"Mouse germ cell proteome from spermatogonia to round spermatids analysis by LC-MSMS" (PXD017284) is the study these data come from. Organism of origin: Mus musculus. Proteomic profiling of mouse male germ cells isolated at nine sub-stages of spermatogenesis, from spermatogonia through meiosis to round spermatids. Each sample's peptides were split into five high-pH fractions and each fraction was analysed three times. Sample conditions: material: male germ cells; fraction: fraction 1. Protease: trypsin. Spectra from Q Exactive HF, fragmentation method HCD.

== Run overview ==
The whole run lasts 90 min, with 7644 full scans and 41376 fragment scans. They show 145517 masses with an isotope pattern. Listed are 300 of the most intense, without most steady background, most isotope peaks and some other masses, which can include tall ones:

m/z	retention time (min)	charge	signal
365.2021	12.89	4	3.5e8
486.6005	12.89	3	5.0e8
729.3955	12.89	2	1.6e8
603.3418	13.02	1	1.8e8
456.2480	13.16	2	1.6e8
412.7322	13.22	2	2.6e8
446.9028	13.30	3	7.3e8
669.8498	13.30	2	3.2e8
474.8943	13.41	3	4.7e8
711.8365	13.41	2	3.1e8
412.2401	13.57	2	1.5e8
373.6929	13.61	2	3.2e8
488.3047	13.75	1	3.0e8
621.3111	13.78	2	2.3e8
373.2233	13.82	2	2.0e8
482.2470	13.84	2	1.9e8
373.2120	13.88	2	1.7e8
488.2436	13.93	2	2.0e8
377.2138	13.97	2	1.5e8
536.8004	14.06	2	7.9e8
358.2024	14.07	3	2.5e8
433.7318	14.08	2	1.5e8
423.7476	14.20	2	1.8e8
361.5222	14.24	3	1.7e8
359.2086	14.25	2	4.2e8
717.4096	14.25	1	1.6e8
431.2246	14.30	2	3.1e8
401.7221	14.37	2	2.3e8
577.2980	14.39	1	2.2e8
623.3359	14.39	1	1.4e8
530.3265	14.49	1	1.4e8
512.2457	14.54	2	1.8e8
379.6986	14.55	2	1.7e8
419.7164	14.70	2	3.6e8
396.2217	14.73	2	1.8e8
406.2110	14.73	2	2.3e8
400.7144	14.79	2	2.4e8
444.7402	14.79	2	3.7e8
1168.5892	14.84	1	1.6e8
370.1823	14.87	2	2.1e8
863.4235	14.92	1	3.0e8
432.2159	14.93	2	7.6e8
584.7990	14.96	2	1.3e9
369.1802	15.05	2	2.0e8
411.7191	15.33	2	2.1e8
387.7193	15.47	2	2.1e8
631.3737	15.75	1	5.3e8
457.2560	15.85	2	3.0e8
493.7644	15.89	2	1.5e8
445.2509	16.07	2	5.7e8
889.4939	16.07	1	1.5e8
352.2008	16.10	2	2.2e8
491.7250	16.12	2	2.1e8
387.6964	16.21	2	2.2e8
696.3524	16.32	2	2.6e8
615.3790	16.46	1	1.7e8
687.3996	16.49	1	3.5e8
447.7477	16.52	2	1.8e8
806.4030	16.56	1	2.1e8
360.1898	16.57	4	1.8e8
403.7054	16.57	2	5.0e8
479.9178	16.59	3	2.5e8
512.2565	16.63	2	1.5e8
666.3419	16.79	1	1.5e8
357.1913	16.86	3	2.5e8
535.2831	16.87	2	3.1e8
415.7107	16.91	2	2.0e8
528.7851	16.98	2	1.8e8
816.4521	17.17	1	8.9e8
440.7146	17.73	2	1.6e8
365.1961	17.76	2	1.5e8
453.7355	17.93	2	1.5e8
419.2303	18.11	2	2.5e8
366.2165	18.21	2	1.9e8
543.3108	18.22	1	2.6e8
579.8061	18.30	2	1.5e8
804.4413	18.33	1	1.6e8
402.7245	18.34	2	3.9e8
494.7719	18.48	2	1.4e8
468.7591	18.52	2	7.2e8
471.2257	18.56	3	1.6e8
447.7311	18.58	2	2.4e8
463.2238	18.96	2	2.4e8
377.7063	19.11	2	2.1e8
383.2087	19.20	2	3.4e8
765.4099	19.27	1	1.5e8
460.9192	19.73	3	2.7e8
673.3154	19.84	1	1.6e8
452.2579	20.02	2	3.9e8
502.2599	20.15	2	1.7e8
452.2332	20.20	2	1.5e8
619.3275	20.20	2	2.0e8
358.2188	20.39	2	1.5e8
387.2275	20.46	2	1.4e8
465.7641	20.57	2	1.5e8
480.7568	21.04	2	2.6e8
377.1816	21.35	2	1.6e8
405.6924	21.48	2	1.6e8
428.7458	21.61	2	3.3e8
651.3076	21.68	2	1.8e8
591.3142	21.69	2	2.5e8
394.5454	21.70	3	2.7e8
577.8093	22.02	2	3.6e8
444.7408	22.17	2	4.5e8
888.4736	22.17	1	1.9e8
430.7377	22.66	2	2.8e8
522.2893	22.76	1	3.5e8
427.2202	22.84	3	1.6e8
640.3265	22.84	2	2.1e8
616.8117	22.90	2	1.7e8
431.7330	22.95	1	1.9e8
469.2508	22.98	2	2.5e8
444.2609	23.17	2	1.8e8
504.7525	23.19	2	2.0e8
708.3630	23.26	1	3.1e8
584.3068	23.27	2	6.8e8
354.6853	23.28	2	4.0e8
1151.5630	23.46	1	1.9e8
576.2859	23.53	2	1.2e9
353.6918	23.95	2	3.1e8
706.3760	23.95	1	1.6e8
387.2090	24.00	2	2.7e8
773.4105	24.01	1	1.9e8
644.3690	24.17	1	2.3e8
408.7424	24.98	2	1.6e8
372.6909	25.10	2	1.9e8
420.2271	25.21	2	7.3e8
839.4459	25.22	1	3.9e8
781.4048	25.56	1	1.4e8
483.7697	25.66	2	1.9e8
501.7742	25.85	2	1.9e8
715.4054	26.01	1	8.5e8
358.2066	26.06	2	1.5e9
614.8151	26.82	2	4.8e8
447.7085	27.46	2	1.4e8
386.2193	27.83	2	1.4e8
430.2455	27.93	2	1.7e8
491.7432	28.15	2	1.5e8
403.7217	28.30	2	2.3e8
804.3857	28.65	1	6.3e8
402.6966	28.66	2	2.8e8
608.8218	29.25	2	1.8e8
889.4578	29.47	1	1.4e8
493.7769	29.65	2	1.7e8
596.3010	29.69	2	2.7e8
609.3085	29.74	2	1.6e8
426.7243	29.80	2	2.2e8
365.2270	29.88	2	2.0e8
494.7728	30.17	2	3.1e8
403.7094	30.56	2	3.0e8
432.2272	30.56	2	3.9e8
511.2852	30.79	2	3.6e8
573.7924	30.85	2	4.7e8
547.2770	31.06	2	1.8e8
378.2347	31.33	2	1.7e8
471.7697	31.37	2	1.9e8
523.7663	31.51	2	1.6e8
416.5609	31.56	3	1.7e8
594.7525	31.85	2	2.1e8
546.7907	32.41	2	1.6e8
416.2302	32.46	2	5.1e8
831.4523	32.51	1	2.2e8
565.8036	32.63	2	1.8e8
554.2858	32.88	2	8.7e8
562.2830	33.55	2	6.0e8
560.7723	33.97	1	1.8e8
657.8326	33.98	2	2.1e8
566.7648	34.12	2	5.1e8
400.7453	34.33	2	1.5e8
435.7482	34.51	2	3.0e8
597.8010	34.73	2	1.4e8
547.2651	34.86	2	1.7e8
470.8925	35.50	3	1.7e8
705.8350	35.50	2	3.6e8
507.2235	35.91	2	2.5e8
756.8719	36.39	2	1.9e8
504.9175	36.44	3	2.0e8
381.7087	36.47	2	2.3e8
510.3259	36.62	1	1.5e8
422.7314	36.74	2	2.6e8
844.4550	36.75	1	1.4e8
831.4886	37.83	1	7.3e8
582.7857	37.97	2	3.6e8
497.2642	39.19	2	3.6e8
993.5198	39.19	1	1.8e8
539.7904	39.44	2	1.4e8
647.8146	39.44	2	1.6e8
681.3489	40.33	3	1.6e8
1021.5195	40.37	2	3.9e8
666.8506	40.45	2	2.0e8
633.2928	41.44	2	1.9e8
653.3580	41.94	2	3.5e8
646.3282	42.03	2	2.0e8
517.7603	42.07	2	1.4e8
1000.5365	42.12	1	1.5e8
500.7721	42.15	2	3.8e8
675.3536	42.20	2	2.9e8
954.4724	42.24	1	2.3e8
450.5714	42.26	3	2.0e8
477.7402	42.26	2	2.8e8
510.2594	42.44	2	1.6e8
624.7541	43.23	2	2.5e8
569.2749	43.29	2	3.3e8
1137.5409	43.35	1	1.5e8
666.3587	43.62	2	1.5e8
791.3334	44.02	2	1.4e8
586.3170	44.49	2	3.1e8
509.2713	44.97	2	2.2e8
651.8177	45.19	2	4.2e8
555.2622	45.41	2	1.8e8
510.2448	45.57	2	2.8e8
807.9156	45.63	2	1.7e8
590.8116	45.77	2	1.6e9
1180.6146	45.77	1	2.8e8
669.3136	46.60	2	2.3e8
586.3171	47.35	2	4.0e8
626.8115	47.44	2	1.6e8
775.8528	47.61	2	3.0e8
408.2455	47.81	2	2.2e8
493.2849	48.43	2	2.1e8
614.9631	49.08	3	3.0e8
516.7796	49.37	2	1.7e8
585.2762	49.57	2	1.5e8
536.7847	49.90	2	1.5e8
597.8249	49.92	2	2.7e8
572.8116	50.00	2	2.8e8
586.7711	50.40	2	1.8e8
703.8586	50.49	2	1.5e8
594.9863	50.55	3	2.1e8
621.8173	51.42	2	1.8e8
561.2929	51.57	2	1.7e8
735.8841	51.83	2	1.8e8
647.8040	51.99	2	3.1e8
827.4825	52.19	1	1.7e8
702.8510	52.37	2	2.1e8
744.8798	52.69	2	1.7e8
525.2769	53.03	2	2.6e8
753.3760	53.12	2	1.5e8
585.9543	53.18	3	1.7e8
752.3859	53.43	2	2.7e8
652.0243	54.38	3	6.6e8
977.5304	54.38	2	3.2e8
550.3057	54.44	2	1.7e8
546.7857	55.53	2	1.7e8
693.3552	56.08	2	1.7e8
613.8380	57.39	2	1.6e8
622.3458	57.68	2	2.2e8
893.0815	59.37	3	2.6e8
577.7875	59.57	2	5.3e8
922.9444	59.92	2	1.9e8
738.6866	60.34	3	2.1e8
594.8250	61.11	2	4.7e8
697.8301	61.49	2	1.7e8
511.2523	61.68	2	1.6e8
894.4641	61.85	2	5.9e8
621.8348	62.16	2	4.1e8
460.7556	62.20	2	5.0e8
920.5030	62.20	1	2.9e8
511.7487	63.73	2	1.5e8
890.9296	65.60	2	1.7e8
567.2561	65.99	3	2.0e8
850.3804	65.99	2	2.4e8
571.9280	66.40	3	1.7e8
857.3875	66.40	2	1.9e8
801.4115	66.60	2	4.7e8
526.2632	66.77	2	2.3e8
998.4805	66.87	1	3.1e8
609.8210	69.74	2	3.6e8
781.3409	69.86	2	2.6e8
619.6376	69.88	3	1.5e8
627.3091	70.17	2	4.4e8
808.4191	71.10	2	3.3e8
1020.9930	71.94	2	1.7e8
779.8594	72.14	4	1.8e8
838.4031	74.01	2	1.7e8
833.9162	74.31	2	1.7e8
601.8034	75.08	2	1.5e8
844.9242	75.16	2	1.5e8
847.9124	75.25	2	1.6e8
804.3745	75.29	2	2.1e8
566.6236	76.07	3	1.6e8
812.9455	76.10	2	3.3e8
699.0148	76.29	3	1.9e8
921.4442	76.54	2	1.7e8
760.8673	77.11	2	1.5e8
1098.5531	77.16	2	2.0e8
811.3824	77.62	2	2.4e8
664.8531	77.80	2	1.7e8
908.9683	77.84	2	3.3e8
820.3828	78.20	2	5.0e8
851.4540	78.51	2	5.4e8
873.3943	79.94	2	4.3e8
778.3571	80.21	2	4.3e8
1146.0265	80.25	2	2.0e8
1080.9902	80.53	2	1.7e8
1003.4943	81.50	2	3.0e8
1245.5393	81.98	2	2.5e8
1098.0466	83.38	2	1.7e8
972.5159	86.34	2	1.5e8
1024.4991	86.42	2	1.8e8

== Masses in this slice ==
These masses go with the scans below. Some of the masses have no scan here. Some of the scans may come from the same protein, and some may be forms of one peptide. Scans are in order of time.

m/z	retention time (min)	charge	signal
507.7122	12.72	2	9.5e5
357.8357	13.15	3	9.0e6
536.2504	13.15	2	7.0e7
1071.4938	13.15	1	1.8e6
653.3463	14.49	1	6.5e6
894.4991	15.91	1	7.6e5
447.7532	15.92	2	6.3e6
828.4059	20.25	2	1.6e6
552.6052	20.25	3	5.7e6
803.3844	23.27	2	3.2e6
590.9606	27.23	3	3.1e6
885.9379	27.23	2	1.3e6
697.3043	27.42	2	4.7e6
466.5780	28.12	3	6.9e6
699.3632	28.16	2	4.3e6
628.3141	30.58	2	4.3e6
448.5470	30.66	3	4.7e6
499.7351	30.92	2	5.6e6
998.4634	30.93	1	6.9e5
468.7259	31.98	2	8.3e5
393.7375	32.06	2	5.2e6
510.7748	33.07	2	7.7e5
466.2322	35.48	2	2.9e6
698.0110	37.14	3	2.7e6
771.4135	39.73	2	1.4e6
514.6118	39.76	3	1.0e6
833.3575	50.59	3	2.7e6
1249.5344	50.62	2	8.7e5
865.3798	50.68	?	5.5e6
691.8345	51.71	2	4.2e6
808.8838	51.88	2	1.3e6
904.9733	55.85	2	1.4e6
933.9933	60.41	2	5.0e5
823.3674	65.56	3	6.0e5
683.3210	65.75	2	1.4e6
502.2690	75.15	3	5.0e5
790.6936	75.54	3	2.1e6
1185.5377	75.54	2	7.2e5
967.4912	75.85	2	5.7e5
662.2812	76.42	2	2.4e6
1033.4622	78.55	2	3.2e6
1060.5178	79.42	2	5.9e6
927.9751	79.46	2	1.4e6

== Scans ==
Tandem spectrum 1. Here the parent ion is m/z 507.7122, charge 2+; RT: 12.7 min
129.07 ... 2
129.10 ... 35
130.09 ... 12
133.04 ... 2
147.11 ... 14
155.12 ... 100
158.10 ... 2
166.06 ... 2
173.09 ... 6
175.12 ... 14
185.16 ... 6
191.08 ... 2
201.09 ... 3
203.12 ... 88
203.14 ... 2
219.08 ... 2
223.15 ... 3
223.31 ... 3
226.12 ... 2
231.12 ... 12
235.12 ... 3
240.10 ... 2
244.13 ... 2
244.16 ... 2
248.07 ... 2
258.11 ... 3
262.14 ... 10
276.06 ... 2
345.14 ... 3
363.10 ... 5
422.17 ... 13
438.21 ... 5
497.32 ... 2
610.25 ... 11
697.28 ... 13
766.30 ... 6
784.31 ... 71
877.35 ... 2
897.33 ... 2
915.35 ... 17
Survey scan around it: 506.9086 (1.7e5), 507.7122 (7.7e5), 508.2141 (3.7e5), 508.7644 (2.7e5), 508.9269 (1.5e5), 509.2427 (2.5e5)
Identified fragments: y1-H2O = 129.10, y1-NH3 = 130.09, Imm-C(cam) = 133.04, y1 = 147.11, internal MS-CO = 191.08, a2 = 203.12, internal MS = 219.08, b2 = 231.12, y2-H2O = 244.13, internal SC(+57.02) = 248.07, y2 = 262.14, internal C(+57.02)D = 276.06, internal SC(+57.02)D = 363.10, y3 = 422.17, y5 = 610.25, y6 = 697.28, y7-H2O = 766.30, y7 = 784.31, y8-H2O = 897.33, y8 = 915.35
Likeliest peptide: VMSSTSC(+57.02)DK
P(correct): 0.99

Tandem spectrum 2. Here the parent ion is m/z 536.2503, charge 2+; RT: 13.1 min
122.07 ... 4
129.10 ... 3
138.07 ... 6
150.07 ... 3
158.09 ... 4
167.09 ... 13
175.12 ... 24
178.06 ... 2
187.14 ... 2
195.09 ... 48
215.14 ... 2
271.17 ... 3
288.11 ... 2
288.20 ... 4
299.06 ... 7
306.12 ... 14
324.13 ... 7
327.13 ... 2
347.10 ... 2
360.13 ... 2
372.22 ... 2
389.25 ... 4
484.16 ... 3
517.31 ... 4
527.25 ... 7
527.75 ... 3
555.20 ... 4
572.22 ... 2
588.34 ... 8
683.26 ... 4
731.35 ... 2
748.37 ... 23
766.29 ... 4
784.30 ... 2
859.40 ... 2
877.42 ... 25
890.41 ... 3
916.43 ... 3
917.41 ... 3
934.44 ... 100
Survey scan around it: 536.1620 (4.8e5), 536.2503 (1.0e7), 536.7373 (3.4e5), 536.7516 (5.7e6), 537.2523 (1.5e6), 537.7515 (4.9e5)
Identified fragments: y1-NH3 = 158.09, a2 = 167.09, y1 = 175.12, internal TI-CO = 187.14, b2 = 195.09, internal TI = 215.14, y2-NH3 = 271.17, y2 = 288.20, b3-H2O = 306.12, b3 = 324.13, internal GEC(+57.02) = 347.10, internal C(+57.02)AQ = 360.13, y3-NH3 = 372.22, y3 = 389.25, b4 = 484.16, y4 = 517.31, precursor-H2O²⁺ = 527.25, b5 = 555.20, y5 = 588.34, b6 = 683.26, y6-NH3 = 731.35, y6 = 748.37, b7-H2O = 766.29, b7 = 784.30, y7-H2O = 859.40, y7 = 877.42, y8-H2O = 916.43, y8-NH3 = 917.41, y8 = 934.44
Likeliest peptide: HGEC(+57.02)AQTIR
P(correct): 0.99

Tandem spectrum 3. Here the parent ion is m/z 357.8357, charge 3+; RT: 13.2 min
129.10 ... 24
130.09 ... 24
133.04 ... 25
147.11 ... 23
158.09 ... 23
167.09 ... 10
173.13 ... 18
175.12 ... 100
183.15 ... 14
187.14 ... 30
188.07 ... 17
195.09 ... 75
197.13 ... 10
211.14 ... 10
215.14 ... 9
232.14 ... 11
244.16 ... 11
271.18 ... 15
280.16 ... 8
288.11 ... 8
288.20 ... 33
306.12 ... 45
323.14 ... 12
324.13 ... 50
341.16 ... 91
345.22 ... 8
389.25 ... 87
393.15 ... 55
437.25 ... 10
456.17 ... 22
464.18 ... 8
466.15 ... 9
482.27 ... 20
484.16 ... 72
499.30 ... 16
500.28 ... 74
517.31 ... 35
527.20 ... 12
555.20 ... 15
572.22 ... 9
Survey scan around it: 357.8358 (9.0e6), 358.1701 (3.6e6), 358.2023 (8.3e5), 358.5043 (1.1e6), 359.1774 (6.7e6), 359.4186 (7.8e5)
The same neutral mass as scan 2, in a different charge state and at about the same time. The peaks in common include that scan's b2, b3, b4, b5, y1, y2, y3 and y4.
Identified fragments: Imm-C(cam) = 133.04, y1-NH3 = 158.09, a2 = 167.09, y1 = 175.12, internal TI-CO = 187.14, b2 = 195.09, internal TI-H2O = 197.13, internal TI = 215.14, y2-NH3 = 271.18, y2 = 288.20, b3-H2O = 306.12, b3 = 324.13, y3 = 389.25, a4 = 456.17, b4-H2O = 466.15, b4 = 484.16, y4-H2O = 499.30, y4-NH3 = 500.28, y4 = 517.31, a5 = 527.20, b5 = 555.20
Likeliest peptide: HGEC(+57.02)AQTIR
P(correct): 0.99

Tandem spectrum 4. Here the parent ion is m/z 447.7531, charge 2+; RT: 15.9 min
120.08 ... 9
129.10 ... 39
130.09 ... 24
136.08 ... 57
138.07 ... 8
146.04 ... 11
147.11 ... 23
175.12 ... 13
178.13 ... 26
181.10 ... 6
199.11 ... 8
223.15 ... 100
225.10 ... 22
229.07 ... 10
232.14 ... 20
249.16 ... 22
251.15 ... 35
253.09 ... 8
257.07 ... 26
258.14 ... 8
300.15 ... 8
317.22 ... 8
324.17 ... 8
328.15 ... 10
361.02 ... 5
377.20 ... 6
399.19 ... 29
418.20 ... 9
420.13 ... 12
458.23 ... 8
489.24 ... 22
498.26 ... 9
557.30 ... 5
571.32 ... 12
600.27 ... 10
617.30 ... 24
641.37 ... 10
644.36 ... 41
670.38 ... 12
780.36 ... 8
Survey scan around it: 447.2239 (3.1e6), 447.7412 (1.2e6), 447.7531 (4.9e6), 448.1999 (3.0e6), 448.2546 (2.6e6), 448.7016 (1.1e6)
Identified fragments: y1-H2O = 129.10, y1-NH3 = 130.09, y1 = 147.11, a2 = 223.15, b2 = 251.15, y3 = 317.22, internal PTE = 328.15, internal PTEA = 399.19, internal PTEAV = 498.26, y6 = 644.36
Likeliest peptide: HIPTEAVK
P(correct): 0.90

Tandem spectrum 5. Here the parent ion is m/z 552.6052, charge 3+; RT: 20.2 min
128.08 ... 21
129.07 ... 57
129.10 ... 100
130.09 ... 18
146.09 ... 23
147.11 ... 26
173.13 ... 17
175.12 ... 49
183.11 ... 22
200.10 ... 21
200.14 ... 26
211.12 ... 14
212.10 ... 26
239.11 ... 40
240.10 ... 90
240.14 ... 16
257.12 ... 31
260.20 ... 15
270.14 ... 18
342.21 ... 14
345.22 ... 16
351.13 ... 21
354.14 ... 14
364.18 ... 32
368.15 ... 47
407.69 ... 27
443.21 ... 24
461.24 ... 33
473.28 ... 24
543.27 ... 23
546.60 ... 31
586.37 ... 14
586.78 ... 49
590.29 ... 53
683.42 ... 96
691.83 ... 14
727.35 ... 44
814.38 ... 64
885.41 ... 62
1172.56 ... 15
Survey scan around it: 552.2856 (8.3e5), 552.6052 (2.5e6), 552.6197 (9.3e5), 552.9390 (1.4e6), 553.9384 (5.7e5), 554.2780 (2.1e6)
Identified fragments: y1 = 175.12, b2-H2O = 239.11, b2-NH3 = 240.10, b2 = 257.12, internal SHE = 354.14, y6²⁺ = 364.18, b3-NH3 = 368.15, y7²⁺ = 407.69, y8²⁺ = 443.21, y4 = 461.24, y10²⁺ = 543.27, precursor-H2O³⁺ = 546.60, y11²⁺ = 586.78, y5 = 590.29, y13-NH3²⁺ = 691.83, y6 = 727.35, y7 = 814.38, y8 = 885.41, y11 = 1172.56
Likeliest peptide: QQQVSSLASHENTAR
P(correct): 0.99

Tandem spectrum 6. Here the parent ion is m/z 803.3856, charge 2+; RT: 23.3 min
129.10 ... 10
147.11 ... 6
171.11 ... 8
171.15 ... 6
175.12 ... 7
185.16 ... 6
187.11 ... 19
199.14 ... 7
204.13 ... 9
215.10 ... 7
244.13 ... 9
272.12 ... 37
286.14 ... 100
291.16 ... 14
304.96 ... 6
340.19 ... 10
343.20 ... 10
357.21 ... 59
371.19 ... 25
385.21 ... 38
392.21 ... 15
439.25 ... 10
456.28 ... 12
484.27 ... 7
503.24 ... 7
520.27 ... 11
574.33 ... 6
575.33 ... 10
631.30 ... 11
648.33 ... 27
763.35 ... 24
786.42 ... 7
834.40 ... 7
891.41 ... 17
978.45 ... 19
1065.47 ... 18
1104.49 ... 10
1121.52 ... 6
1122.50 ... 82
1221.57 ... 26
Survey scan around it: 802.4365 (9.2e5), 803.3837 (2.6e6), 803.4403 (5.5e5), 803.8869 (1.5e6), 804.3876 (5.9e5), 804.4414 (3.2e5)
Identified fragments: y1-H2O = 129.10, y1 = 147.11, b2 = 171.11, internal VV-CO = 171.15, y2-NH3 = 187.11, internal VV = 199.14, y2 = 204.13, internal DV = 215.10, internal VGS = 244.13, internal GDV = 272.12, b3 = 286.14, y3 = 291.16, internal VVGS = 343.20, a4 = 357.21, internal GDVV = 371.19, b4 = 385.21, y4 = 392.21, a5 = 456.28, b5 = 484.27, y5-NH3 = 503.24, y5 = 520.27, y6-NH3 = 631.30, y6 = 648.33, y7 = 763.35, y8 = 834.40, y9 = 891.41, y10 = 978.45, y11 = 1065.47, y12-H2O = 1104.49, y12 = 1122.50, y13 = 1221.57
Likeliest peptide: IGDVVGSSGAN(+0.98)QQTSGK
P(correct): 0.99

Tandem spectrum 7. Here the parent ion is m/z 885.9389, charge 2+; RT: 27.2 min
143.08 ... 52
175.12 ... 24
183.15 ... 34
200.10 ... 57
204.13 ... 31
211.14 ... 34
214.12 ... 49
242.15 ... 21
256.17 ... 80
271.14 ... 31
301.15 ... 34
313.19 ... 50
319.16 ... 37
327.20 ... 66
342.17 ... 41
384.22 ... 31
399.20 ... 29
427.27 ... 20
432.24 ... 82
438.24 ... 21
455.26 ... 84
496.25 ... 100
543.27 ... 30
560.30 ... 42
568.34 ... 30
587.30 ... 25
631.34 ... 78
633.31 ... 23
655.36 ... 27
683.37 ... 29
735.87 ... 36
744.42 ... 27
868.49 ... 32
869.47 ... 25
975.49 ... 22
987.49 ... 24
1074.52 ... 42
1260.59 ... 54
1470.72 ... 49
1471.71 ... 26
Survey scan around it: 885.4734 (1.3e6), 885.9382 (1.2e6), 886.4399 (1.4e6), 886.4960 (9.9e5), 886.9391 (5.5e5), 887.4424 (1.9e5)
Identified fragments: b2 = 143.08, b3 = 214.12, b4 = 301.15, y3 = 399.20, y4 = 496.25, y5 = 633.31, y14²⁺ = 735.87, y9 = 987.49, y10 = 1074.52, y12 = 1260.59, y14 = 1470.72
Likeliest peptide: AAASPLGESGPSIHPHDK
P(correct): 0.99

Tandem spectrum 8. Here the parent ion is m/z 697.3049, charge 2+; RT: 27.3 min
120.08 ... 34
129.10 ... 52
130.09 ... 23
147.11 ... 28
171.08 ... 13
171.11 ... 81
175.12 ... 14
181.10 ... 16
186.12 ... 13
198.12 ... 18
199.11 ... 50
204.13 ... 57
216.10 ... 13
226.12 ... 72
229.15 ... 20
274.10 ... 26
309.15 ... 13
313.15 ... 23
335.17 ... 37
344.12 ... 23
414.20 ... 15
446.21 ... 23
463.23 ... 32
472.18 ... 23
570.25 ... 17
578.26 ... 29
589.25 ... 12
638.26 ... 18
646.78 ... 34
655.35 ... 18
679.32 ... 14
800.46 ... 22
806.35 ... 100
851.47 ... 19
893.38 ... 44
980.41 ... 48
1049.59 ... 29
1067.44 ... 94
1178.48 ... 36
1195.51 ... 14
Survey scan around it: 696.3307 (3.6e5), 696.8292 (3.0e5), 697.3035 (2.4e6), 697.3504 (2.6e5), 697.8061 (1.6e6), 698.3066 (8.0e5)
Identified fragments: y1-H2O = 129.10, y1-NH3 = 130.09, y1 = 147.11, a2 = 171.11, b2-H2O = 181.10, y2-H2O = 186.12, internal PQ-CO = 198.12, b2 = 199.11, y2 = 204.13, internal QS = 216.10, internal PQ = 226.12, b3-H2O = 309.15, internal PQS = 313.15, y3 = 335.17, internal PMD = 344.12, b4 = 414.20, y4-NH3 = 446.21, y4 = 463.23, internal PMDQ = 472.18, b6-H2O = 570.25, y5 = 578.26, y11-H2O²⁺ = 589.25, y12-NH3²⁺ = 638.26, y12²⁺ = 646.78, y7 = 806.35, y8 = 893.38, y9 = 980.41, y10 = 1067.44, y11-NH3 = 1178.48, y11 = 1195.51
Likeliest peptide: TPQSSSPMDQMGK
P(correct): 0.99

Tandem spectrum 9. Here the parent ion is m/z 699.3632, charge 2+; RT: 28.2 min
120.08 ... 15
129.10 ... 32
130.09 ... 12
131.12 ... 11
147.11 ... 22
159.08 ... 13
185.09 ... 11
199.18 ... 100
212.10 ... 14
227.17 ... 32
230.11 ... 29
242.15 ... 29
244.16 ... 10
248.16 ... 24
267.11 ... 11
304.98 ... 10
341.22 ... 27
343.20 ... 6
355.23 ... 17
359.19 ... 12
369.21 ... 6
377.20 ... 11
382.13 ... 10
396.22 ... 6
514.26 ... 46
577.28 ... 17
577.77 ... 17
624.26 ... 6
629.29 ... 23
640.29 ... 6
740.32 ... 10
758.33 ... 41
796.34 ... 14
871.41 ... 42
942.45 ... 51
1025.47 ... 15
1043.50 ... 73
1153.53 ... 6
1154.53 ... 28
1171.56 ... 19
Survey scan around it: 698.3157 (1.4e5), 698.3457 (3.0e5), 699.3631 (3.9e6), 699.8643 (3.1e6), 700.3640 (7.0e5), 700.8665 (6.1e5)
Identified fragments: y1-H2O = 129.10, y1-NH3 = 130.09, y1 = 147.11, a2 = 199.18, internal QT-H2O = 212.10, b2 = 227.17, internal QT = 230.11, internal LQ = 242.15, y2 = 248.16, internal HE = 267.11, internal LQT = 343.20, b3 = 355.23, y3-H2O = 359.19, y3 = 377.20, internal EDH = 382.13, y4 = 514.26, y10-H2O²⁺ = 577.28, y10-NH3²⁺ = 577.77, y5 = 629.29, y6-H2O = 740.32, y6 = 758.33, y7 = 871.41, y8 = 942.45, y9 = 1043.50, y10-NH3 = 1154.53, y10 = 1171.56
Likeliest peptide: ILQTAIEDHETK
P(correct): 0.99

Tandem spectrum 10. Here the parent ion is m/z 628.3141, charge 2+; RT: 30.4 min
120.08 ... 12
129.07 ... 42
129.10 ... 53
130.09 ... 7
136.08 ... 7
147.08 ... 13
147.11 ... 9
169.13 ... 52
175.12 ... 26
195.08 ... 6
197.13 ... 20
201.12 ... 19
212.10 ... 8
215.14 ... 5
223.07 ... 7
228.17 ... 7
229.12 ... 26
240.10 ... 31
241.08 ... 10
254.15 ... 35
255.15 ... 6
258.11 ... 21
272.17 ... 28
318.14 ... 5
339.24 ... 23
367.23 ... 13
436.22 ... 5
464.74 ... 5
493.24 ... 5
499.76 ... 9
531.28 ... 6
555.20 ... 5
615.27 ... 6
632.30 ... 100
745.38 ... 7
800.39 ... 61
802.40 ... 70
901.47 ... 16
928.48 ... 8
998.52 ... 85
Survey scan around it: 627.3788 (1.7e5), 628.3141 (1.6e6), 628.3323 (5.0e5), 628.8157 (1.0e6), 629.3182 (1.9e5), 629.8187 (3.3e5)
Identified fragments: internal PV-CO = 169.13, y1 = 175.12, internal PV = 197.13, b2-H2O = 240.10, b2-NH3 = 241.08, internal PVG = 254.15, b2 = 258.11, internal PVGL = 367.23, b4-H2O = 436.22, b5-H2O = 493.24, y10²⁺ = 499.76, y6-NH3 = 615.27, y6 = 632.30, y7 = 745.38, y8 = 802.40, y9 = 901.47, y10 = 998.52
Likeliest peptide: EQPVGLPSSGER
P(correct): 0.99

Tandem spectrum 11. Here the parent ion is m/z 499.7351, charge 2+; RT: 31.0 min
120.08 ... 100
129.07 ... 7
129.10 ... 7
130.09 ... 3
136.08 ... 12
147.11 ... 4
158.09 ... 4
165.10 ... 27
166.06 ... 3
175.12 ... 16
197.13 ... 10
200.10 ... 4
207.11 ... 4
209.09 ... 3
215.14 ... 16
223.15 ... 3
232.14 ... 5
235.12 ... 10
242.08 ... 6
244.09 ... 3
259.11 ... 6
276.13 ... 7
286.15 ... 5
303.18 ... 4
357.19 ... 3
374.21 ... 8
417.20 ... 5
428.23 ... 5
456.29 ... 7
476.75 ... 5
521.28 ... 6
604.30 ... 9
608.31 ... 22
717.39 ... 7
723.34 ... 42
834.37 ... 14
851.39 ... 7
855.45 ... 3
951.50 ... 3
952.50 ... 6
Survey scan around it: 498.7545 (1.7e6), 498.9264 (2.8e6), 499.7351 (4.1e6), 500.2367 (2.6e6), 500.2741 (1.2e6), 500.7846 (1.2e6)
Identified fragments: Imm-F = 120.08, y1-NH3 = 158.09, y1 = 175.12, internal AQ = 200.10, internal QD = 244.09, b2-NH3 = 259.11, b2 = 276.13, y2-NH3 = 286.15, y2 = 303.18, y3-NH3 = 357.19, y3 = 374.21, y7-H2O²⁺ = 417.20, y4 = 521.28, y5 = 608.31, y6 = 723.34, y7-NH3 = 834.37, y7 = 851.39
Likeliest peptide: FQDSFAQR
P(correct): 0.99

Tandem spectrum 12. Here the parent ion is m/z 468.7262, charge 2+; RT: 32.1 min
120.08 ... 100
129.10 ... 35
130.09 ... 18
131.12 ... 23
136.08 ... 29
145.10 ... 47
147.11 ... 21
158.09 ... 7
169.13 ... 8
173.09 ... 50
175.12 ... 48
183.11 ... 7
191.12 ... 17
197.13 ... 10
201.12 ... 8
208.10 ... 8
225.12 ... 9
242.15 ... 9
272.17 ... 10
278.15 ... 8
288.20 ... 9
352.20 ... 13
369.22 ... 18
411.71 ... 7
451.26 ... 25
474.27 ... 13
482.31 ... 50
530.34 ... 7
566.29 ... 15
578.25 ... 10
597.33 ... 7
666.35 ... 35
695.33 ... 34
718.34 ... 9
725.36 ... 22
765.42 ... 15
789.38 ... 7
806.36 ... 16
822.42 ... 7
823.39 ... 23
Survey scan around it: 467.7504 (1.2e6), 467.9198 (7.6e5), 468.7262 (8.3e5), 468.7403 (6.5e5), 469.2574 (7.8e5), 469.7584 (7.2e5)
Identified fragments: Imm-F = 120.08, y1-H2O = 129.10, y1-NH3 = 130.09, y1 = 147.11, a2 = 191.12, y2 = 278.15, y4 = 474.27, y6 = 718.34, y7 = 789.38
Likeliest peptide: FADEPVMK
P(correct): 0.99
Probably mixed in: IQEDYLR [z=2] - y1 = 175.12, b2 = 242.15, y2 = 288.20, y3 = 451.26, y4 = 566.29, y5 = 695.33, y6 = 823.39

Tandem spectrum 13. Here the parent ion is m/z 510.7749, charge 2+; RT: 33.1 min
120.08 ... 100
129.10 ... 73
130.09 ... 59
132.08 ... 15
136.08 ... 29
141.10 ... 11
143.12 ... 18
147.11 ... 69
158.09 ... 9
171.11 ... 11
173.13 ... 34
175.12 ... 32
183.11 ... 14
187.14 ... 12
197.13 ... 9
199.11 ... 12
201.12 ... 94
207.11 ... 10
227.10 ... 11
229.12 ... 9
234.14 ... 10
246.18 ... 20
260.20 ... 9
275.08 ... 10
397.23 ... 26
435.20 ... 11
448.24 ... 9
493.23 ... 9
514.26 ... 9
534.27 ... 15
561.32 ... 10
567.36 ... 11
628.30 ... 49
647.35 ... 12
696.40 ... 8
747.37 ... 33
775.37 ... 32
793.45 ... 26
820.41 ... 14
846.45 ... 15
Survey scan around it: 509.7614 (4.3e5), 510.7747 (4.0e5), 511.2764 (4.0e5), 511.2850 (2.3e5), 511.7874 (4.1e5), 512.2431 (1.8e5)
Identified fragments: Imm-F = 120.08, y1-H2O = 129.10, y1-NH3 = 130.09, y1 = 147.11, y2 = 246.18, b4 = 514.26, b5 = 628.30, a6 = 747.37, b6 = 775.37
Likeliest peptide: RDLENFVK
P(correct): 0.98

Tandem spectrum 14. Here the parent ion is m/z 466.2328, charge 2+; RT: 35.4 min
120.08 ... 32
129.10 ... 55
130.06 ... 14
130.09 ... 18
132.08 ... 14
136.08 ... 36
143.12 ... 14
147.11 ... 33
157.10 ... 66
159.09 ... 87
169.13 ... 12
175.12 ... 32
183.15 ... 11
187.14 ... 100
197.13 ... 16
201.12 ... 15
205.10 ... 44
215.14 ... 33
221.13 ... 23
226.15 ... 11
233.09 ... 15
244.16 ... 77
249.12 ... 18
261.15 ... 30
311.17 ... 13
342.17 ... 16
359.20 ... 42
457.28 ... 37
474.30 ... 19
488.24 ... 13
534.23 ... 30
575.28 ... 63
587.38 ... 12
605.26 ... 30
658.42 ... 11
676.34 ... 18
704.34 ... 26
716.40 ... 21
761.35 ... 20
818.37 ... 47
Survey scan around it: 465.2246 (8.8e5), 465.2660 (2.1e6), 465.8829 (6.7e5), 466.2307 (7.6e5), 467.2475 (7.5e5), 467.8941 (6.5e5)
Identified fragments: a2 = 143.12, Imm-W = 159.09, y1 = 175.12, y3-NH3 = 342.17, y3 = 359.20, y4 = 488.24, y5 = 575.28, y6 = 761.35, y7 = 818.37
Likeliest peptide: LGWSEPSR
P(correct): 0.99

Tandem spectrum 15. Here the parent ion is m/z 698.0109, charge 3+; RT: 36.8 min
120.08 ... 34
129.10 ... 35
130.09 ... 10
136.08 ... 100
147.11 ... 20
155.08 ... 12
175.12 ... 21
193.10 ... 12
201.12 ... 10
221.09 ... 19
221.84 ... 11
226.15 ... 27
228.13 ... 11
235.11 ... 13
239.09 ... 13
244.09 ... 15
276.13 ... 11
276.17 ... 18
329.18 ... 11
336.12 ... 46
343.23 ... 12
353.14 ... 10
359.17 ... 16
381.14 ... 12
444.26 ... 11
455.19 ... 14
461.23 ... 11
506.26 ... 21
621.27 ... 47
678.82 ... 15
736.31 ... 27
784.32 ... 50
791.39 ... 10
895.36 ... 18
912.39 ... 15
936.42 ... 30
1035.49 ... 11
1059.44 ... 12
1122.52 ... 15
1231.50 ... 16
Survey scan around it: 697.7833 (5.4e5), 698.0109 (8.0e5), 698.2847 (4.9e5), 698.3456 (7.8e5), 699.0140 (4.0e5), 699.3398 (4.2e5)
Identified fragments: nothing assigned
Likeliest peptide: none found

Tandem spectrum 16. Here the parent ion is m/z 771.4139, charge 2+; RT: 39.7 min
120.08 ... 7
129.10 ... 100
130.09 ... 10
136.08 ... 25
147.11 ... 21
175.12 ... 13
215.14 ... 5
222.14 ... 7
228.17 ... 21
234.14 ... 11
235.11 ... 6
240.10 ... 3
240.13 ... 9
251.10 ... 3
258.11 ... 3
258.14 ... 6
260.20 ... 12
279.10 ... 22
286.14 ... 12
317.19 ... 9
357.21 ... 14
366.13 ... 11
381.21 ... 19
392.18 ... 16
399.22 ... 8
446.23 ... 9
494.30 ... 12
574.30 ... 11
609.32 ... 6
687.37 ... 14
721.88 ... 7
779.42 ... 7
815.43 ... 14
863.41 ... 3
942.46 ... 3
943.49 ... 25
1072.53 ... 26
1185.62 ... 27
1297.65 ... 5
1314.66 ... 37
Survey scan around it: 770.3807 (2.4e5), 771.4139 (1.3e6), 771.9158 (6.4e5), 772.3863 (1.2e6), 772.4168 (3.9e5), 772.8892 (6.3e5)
Identified fragments: y1 = 175.12, b2 = 228.17, internal EQ-H2O = 240.10, internal KE-H2O = 240.13, internal EQ = 258.11, internal KE = 258.14, y3 = 317.19, b3 = 357.21, y4 = 446.23, y5 = 574.30, y6 = 687.37, y12²⁺ = 721.88, y7 = 815.43, y8 = 943.49, y9 = 1072.53, y10 = 1185.62, y11 = 1314.66
Likeliest peptide: VKELEQQLQEAAR
P(correct): 0.99

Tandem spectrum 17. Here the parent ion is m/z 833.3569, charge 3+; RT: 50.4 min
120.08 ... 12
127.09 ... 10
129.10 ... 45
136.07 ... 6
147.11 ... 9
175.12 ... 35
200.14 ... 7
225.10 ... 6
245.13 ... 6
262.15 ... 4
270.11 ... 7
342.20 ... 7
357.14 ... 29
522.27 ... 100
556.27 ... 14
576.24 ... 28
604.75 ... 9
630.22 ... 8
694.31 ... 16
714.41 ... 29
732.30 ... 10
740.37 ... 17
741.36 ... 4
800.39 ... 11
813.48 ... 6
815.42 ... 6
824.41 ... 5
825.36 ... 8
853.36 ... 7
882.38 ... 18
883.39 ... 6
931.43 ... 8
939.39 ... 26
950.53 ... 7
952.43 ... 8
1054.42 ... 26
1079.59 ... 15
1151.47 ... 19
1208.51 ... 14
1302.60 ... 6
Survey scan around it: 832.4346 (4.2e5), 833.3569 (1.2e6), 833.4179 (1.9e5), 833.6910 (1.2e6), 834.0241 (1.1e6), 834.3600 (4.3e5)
Identified fragments: Imm-F = 120.08, Imm-Y = 136.07, y1 = 175.12, b2 = 200.14, y2-NH3 = 245.13, y2 = 262.15, internal GPN(+0.98) = 270.11, internal PGSD = 357.14, y4 = 522.27, b6 = 556.27, y11²⁺ = 576.24, y12²⁺ = 604.75, y6 = 694.31, y15-NH3²⁺ = 732.30, b8 = 800.39, y8 = 882.38, b9 = 931.43, y9 = 939.39, y10 = 1054.42, y11 = 1151.47, y12 = 1208.51
Likeliest peptide: KAPGSDPFMSSGQGPN(+0.98)GGMGDPYSR
P(correct): 0.99

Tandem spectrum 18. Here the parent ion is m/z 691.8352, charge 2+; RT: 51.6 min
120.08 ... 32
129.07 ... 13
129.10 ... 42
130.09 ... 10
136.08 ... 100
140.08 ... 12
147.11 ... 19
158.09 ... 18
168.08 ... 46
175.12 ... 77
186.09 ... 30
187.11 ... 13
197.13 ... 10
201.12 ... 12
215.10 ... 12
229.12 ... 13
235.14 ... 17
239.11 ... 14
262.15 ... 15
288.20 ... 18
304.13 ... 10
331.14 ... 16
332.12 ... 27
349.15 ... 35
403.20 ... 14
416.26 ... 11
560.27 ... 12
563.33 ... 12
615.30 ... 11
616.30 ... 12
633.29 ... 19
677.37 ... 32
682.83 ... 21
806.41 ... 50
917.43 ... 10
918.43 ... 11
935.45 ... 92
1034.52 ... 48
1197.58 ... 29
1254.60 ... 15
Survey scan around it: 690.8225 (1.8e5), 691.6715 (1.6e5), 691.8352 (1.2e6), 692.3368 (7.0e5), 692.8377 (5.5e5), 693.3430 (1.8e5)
Identified fragments: Imm-F = 120.08, Imm-Y = 136.08, a2 = 158.09, b2-H2O = 168.08, y1 = 175.12, b2 = 186.09, internal VE-CO = 201.12, internal VE = 229.12, y2 = 288.20, b3-H2O = 331.14, b3-NH3 = 332.12, b3 = 349.15, y3 = 416.26, y4 = 563.33, y5 = 677.37, precursor-H2O²⁺ = 682.83, y6 = 806.41, y7-NH3 = 918.43, y7 = 935.45, y8 = 1034.52, y9 = 1197.58, y10 = 1254.60
Likeliest peptide: QGYVEENFQIR
P(correct): 0.99

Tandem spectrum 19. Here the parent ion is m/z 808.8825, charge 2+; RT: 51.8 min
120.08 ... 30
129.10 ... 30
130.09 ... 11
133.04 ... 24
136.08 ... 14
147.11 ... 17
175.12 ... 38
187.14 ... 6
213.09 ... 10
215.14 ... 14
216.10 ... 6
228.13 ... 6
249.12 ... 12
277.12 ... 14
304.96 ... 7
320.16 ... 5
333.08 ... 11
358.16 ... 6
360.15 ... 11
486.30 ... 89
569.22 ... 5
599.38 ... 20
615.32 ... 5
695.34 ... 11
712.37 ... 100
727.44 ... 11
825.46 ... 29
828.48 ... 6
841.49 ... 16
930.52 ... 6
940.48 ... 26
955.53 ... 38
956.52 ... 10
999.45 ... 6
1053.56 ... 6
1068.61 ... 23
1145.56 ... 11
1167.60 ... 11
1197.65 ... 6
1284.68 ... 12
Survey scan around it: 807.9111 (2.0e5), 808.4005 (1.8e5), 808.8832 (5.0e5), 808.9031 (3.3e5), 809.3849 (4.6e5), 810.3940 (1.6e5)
Identified fragments: Imm-C(cam) = 133.04, y1 = 175.12, b3 = 333.08, y4 = 486.30, y5 = 599.38, y6 = 727.44, y7 = 841.49, y8 = 955.53, y9 = 1068.61, y10 = 1197.65, y11 = 1284.68
Likeliest peptide: GDC(+57.02)SELNNQLPTLR
P(correct): 0.99

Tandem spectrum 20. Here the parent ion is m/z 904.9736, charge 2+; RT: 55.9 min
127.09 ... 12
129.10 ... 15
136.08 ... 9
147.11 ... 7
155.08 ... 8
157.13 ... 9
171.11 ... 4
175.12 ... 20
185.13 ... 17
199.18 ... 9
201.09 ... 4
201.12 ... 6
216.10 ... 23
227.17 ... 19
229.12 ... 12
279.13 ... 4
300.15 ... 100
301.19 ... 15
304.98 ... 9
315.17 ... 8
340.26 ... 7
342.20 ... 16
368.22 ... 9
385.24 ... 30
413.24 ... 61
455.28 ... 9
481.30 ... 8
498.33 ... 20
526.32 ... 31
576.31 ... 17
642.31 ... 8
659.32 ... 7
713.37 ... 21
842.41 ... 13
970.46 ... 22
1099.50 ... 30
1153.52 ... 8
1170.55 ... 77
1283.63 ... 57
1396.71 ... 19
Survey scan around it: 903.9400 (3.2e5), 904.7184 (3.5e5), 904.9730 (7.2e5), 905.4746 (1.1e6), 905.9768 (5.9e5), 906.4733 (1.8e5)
Identified fragments: a2 = 157.13, y1 = 175.12, b2 = 185.13, internal LL-CO = 199.18, internal AE = 201.09, internal DL-CO = 201.12, internal LL = 227.17, internal DL = 229.12, b3 = 300.15, internal SNL = 315.17, internal LLI = 340.26, internal DLL = 342.20, a4 = 385.24, b4 = 413.24, internal DLLI = 455.28, a5 = 498.33, b5 = 526.32, y5 = 576.31, y11²⁺ = 642.31, y6 = 713.37, y7 = 842.41, y8 = 970.46, y9 = 1099.50, y10-NH3 = 1153.52, y10 = 1170.55, y11 = 1283.63, y12 = 1396.71
Likeliest peptide: LADLLIAEQEHSSNLR
P(correct): 0.99

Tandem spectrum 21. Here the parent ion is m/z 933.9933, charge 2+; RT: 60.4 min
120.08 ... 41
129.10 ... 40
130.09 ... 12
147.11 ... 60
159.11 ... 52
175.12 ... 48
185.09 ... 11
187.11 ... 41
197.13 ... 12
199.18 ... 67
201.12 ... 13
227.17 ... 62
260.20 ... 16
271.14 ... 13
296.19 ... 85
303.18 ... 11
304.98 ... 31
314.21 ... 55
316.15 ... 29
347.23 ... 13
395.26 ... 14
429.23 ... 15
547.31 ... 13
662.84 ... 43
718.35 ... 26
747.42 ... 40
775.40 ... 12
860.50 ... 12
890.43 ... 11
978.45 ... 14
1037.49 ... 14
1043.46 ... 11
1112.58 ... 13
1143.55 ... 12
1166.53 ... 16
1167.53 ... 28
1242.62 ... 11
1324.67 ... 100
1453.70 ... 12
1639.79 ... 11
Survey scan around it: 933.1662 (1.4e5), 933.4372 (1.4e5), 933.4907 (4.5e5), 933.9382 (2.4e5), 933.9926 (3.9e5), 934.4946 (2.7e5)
Identified fragments: y1-H2O = 129.10, y1-NH3 = 130.09, y1 = 147.11, internal SV-CO = 159.11, internal SV = 187.11, a2 = 199.18, internal LS = 201.12, b2 = 227.17, y2 = 260.20, b3-H2O = 296.19, b3 = 314.21, internal SVE = 316.15, y3 = 347.23, b4-H2O = 395.26, internal LSVE = 429.23, y5 = 547.31, y12²⁺ = 662.84, y13-H2O²⁺ = 718.35, y7 = 747.42, y8 = 860.50, y10 = 1112.58, y12 = 1324.67, y13 = 1453.70, y15 = 1639.79
Likeliest peptide: LLSVEPDDHLTVAESLK via the M+1 peak
P(correct): 0.99

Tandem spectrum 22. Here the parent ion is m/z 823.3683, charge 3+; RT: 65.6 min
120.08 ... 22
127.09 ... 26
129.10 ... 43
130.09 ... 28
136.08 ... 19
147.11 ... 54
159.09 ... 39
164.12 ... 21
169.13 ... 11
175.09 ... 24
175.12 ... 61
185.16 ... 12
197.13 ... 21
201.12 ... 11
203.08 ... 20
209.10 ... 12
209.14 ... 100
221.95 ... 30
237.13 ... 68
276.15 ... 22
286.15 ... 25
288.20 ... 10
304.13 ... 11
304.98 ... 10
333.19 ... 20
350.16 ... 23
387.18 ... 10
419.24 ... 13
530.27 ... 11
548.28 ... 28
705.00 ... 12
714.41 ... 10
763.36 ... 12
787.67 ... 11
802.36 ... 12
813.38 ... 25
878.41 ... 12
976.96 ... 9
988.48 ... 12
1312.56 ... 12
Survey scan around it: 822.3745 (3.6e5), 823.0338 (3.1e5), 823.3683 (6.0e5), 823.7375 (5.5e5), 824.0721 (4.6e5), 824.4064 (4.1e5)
Identified fragments: nothing assigned
Likeliest peptide: unidentified

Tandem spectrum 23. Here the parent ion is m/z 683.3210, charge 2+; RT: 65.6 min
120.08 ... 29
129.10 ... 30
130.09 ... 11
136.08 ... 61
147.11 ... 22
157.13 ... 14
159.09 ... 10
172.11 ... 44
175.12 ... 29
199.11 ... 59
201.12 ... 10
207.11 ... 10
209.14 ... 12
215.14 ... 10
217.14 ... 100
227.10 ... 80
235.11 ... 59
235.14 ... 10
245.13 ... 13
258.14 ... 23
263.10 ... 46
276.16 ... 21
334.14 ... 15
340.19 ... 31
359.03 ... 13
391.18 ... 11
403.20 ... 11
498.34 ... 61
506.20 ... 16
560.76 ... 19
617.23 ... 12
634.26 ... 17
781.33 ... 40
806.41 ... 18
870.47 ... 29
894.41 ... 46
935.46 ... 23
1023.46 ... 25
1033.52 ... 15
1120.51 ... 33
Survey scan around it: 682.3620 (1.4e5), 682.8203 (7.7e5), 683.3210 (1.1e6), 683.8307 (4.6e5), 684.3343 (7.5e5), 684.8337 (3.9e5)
Identified fragments: Imm-F = 120.08, y1-H2O = 129.10, y1-NH3 = 130.09, y1 = 147.11, a2 = 217.14, b2 = 245.13, y2-H2O = 258.14, internal LPE = 340.19, y3 = 391.18, y4 = 506.20, y9²⁺ = 560.76, y5-NH3 = 617.23, y5 = 634.26, y6 = 781.33, y7 = 894.41, y8 = 1023.46, y9 = 1120.51
Likeliest peptide: MLPELFQDDEK via the M+1 peak
P(correct): 0.90
Probably mixed in: DFAYGEADPLIR [z=2] - y1 = 175.12, b2 = 263.10, b3 = 334.14, y4 = 498.34, y8 = 870.47, y9 = 1033.52

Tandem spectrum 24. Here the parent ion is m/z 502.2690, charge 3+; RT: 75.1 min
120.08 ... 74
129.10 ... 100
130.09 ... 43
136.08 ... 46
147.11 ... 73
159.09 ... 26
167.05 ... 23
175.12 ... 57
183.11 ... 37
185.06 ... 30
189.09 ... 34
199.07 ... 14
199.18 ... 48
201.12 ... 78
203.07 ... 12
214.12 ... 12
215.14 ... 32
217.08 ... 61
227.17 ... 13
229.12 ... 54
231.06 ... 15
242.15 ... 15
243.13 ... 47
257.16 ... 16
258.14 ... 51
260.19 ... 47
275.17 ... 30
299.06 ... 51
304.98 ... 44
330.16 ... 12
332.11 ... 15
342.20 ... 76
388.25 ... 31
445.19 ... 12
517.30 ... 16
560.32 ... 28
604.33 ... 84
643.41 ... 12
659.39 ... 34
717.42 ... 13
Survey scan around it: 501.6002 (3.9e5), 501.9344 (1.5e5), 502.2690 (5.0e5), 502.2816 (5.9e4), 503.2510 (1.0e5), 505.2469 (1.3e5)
Identified fragments: Imm-Y = 136.08, y1 = 175.12, a2 = 201.12, b2 = 229.12, y4-NH3²⁺ = 257.16, a3 = 330.16, y8²⁺ = 517.30, y5 = 643.41
Likeliest peptide: EVENLYNIEILR
P(correct): 0.70

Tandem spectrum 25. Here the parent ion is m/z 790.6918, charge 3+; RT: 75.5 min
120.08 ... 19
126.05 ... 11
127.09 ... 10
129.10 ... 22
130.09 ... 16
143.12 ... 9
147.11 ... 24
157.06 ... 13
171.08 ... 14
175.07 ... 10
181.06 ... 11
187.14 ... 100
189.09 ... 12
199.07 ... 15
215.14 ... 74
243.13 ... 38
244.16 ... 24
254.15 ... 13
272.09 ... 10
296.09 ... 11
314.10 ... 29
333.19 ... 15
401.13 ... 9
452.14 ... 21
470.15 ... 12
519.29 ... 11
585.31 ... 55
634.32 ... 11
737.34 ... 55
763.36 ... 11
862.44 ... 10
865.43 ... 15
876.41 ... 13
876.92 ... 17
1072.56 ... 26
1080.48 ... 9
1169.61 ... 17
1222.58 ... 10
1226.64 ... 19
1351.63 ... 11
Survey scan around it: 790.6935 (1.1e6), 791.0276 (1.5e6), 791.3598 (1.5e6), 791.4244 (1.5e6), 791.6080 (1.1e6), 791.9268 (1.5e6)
Identified fragments: Imm-F = 120.08, y1-H2O = 129.10, y1-NH3 = 130.09, y1 = 147.11, a2 = 189.09, b2-H2O = 199.07, b3-H2O = 314.10, y2 = 333.19, b4-H2O = 401.13, y5 = 737.34, y6 = 865.43, y14²⁺ = 876.41, y14²⁺ isotope = 876.92, y9 = 1222.58, y10 = 1351.63
Likeliest peptide: ESDSSLGTLEEDELKPC(+57.02)FWK
P(correct): 0.90

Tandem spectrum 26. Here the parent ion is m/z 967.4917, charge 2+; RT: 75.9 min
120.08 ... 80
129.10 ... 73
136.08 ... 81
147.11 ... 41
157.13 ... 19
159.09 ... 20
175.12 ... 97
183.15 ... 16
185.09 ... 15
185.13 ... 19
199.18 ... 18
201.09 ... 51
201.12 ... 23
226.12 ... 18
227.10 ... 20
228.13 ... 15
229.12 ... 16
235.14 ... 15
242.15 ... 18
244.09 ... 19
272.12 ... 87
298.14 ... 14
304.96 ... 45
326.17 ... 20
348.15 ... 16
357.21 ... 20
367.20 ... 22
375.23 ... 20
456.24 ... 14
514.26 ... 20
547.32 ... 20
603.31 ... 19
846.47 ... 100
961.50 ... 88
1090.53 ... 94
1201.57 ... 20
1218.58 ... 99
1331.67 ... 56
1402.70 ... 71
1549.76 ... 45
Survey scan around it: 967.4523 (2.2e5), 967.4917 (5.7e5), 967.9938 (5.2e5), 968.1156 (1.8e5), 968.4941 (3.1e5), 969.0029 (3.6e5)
Identified fragments: Imm-F = 120.08, internal AL-CO = 157.13, y1 = 175.12, internal AL = 185.13, b2 = 201.09, internal TV = 201.12, internal LQ = 242.15, b3 = 272.12, b4-H2O = 367.20, y3 = 375.23, b5-H2O = 514.26, y5 = 547.32, b6 = 603.31, y8 = 846.47, y9 = 961.50, y10 = 1090.53, y11-NH3 = 1201.57, y11 = 1218.58, y12 = 1331.67, y13 = 1402.70, y14 = 1549.76
Likeliest peptide: EAALFALQEN(+0.98)GLEATTVR
P(correct): 0.99

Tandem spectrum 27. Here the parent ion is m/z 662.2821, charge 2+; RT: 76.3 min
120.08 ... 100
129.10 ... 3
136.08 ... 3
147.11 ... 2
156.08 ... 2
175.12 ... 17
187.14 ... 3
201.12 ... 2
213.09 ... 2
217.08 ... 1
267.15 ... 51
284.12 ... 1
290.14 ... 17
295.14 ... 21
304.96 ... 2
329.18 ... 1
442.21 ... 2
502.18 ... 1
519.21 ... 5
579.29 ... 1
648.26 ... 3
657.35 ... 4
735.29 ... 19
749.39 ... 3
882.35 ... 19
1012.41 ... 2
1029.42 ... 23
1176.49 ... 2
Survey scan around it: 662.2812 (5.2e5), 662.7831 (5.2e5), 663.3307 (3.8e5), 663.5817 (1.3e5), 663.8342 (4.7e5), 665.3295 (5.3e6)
Identified fragments: Imm-F = 120.08, y1 = 175.12, internal SE = 217.08, a2 = 267.15, y2 = 290.14, b2 = 295.14, b3 = 442.21, y4-NH3 = 502.18, y4 = 519.21, y5 = 648.26, y6 = 735.29, y7 = 882.35, y8 = 1029.42, y9 = 1176.49
Likeliest peptide: FFFFSENDDR
P(correct): 0.99

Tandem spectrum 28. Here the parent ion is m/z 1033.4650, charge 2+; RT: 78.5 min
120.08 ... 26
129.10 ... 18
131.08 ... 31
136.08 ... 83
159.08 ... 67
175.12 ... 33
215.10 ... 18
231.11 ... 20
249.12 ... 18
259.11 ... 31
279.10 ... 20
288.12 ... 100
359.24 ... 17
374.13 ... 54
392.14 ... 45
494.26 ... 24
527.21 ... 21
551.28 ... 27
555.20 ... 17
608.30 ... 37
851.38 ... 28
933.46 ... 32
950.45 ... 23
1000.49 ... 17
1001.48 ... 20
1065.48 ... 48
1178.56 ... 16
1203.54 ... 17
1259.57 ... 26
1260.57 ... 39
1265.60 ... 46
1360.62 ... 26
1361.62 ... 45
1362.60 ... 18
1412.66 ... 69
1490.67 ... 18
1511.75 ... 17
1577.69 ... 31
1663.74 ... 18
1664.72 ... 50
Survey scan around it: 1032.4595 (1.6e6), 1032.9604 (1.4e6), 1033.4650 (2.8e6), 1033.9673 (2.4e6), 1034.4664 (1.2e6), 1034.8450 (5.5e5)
Identified fragments: Imm-F = 120.08, y1-H2O = 129.10, Imm-Y = 136.08, internal DV = 215.10, a2 = 249.12, b2-H2O = 259.11, internal DY = 279.10, b3-H2O = 374.13, b3 = 392.14, y4 = 494.26, a4 = 527.21, y5 = 551.28, b4 = 555.20, y6 = 608.30, y8 = 851.38, y9 = 950.45, y10 = 1065.48, y11 = 1178.56, y12 = 1265.60, y13 = 1412.66
Likeliest peptide: EFDYVFSIDVNEGGPSYK
P(correct): 0.99

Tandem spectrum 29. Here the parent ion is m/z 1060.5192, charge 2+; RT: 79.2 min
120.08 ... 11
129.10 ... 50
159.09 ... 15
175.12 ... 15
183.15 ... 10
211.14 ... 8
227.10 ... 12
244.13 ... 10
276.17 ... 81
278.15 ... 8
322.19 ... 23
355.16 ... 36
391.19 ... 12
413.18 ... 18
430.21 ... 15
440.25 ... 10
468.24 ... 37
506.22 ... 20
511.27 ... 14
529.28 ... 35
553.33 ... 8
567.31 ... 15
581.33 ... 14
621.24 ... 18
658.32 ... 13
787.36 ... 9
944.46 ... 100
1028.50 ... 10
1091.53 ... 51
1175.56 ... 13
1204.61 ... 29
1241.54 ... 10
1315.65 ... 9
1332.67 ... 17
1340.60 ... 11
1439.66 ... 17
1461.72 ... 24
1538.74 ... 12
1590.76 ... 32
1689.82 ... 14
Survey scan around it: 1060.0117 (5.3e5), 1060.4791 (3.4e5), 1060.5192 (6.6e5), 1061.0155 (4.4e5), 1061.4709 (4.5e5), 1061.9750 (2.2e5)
Identified fragments: Imm-F = 120.08, Imm-W = 159.09, y1 = 175.12, internal PL-CO = 183.15, internal PL = 211.14, internal DK = 244.13, y2 = 276.17, y3 = 391.19, b3-NH3 = 413.18, b3 = 430.21, y4 = 506.22, b4-H2O = 511.27, b4 = 529.28, y5 = 621.24, b5 = 658.32, b6 = 787.36, y8 = 944.46, b8 = 1028.50, y9 = 1091.53, b9 = 1175.56, y10 = 1204.61, y11-NH3 = 1315.65, y11 = 1332.67, y12 = 1461.72, y13 = 1590.76, y14 = 1689.82
Likeliest peptide: WDKVEEQLFPLIDDDTR via the M+1 peak
P(correct): 0.99

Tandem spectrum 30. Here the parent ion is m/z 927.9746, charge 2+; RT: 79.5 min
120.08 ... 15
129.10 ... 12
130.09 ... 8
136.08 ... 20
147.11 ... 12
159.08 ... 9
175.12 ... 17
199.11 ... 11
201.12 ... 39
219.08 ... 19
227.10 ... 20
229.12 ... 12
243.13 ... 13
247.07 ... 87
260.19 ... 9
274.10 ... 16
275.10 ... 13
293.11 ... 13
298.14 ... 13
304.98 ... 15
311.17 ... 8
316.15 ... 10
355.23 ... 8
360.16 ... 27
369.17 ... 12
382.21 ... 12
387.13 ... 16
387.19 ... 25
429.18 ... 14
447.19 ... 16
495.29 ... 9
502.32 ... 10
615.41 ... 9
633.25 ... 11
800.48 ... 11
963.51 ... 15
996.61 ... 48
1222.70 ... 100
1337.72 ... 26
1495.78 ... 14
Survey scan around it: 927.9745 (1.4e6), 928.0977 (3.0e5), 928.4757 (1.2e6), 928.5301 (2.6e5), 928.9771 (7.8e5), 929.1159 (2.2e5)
Identified fragments: y1-H2O = 129.10, y1-NH3 = 130.09, y1 = 147.11, internal SA = 159.08, internal PE-CO = 199.11, internal IS = 201.12, a2 = 219.08, internal PE = 227.10, internal DI = 229.12, internal LE = 243.13, b2 = 247.07, y2 = 260.19, internal SAD = 274.10, internal DIS-H2O = 298.14, internal PVN = 311.17, internal DIS = 316.15, b3 = 360.16, internal PVNA = 382.21, internal DISA = 387.19, b4-H2O = 429.18, b4 = 447.19, internal PVNAL = 495.29, y4 = 502.32, y5 = 615.41, b6 = 633.25, y7 = 800.48, y9 = 996.61, y11 = 1222.70, y12 = 1337.72, y14 = 1495.78
Likeliest peptide: MDISADPEPVNALLEIK
P(correct): 0.99

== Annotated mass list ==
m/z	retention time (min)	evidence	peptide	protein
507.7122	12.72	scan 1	VMSSTSC(+57.02)DK	Nol8
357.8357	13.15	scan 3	HGEC(+57.02)AQTIR	Plaa
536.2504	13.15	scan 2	HGEC(+57.02)AQTIR	Plaa
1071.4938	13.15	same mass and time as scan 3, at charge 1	HGEC(+57.02)AQTIR	Plaa
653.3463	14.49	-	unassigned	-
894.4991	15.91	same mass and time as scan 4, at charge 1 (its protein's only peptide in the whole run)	HIPTEAVK	Rbks (rests on one peptide)
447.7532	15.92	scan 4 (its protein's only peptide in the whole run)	HIPTEAVK	Rbks (rests on one peptide)
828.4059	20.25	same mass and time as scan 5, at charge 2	QQQVSSLASHENTAR	Tex14
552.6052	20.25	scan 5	QQQVSSLASHENTAR	Tex14
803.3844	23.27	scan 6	IGDVVGSSGAN(+0.98)QQTSGK	Plaa
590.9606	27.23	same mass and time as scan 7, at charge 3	AAASPLGESGPSIHPHDK	Ctdp1
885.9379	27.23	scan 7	AAASPLGESGPSIHPHDK	Ctdp1
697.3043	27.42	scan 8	TPQSSSPMDQMGK	Arid1a
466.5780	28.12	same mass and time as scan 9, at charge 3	ILQTAIEDHETK	Xlr5c
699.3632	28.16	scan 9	ILQTAIEDHETK	Xlr5c
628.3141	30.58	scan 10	EQPVGLPSSGER	Ctdp1
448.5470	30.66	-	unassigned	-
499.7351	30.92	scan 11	FQDSFAQR	Tex14
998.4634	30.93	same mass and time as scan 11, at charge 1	FQDSFAQR	Tex14
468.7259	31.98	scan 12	FADEPVMK	Cyp20a1
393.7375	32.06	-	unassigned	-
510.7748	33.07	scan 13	RDLENFVK	Utrn
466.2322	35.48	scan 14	LGWSEPSR	Tex14
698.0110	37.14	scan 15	unassigned	-
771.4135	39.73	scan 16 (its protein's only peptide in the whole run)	VKELEQQLQEAAR	Phldb1 (rests on one peptide)
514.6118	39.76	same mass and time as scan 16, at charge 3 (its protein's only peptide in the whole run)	VKELEQQLQEAAR	Phldb1 (rests on one peptide)
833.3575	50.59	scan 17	KAPGSDPFMSSGQGPN(+0.98)GGMGDPYSR	Arid1a
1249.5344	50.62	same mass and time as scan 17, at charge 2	KAPGSDPFMSSGQGPN(+0.98)GGMGDPYSR	Arid1a
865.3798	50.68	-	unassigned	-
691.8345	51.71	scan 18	QGYVEENFQIR	Tex14
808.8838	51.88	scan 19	GDC(+57.02)SELNNQLPTLR	Tex14
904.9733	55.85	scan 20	LADLLIAEQEHSSNLR	Tex14
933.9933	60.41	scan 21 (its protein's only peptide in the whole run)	LLSVEPDDHLTVAESLK via the M+1 peak	Rcbtb2 (rests on one peptide)
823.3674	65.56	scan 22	unassigned	-
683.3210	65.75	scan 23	MLPELFQDDEK via the M+1 peak	-
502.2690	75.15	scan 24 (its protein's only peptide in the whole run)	EVENLYNIEILR (uncertain)	Cdca8, if the peptide is right (rests on one peptide)
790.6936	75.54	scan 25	ESDSSLGTLEEDELKPC(+57.02)FWK	Tex14
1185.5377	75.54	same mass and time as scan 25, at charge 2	ESDSSLGTLEEDELKPC(+57.02)FWK	Tex14
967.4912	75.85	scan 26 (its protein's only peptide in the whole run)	EAALFALQEN(+0.98)GLEATTVR	Afg2b (rests on one peptide)
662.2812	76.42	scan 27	FFFFSENDDR	Nol8
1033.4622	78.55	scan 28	EFDYVFSIDVNEGGPSYK	Plaa
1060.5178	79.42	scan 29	WDKVEEQLFPLIDDDTR via the M+1 peak	Ctdp1
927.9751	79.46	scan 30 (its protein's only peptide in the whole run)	MDISADPEPVNALLEIK	Dzip3 (rests on one peptide)

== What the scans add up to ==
- Scans 1 and 27: 2 peptides of Nucleolar protein 8 (Nol8, Q3UHX0). These scans cover residues 637-645 and 1093-1102 of its 1147 residues.
- Scans 2, 3, 6 and 28: 3 peptides of Phospholipase A-2-activating protein (Plaa, P27612). These scans cover residues 260-268, 377-393 and 400-417 of its 794 residues.
- Scans 5, 11, 14, 18, 19, 20 and 25: 7 peptides of Inactive serine/threonine-protein kinase TEX14 (Tex14, Q7M6U3). These scans cover residues 282-297, 858-871, 1069-1087, 1301-1315, 1411-1430 and 1432-1439 of its 1450 residues.
- Scans 7, 10 and 29: 3 peptides of RNA polymerase II subunit A C-terminal domain phosphatase (Ctdp1, Q7TSG2). These scans cover residues 499-516, 708-724 and 894-905 of its 960 residues.
- Scans 8 and 17: 2 peptides of AT-rich interactive domain-containing protein 1A (Arid1a, A2BH40). These scans cover residues 379-391 and 1239-1263 of its 2283 residues.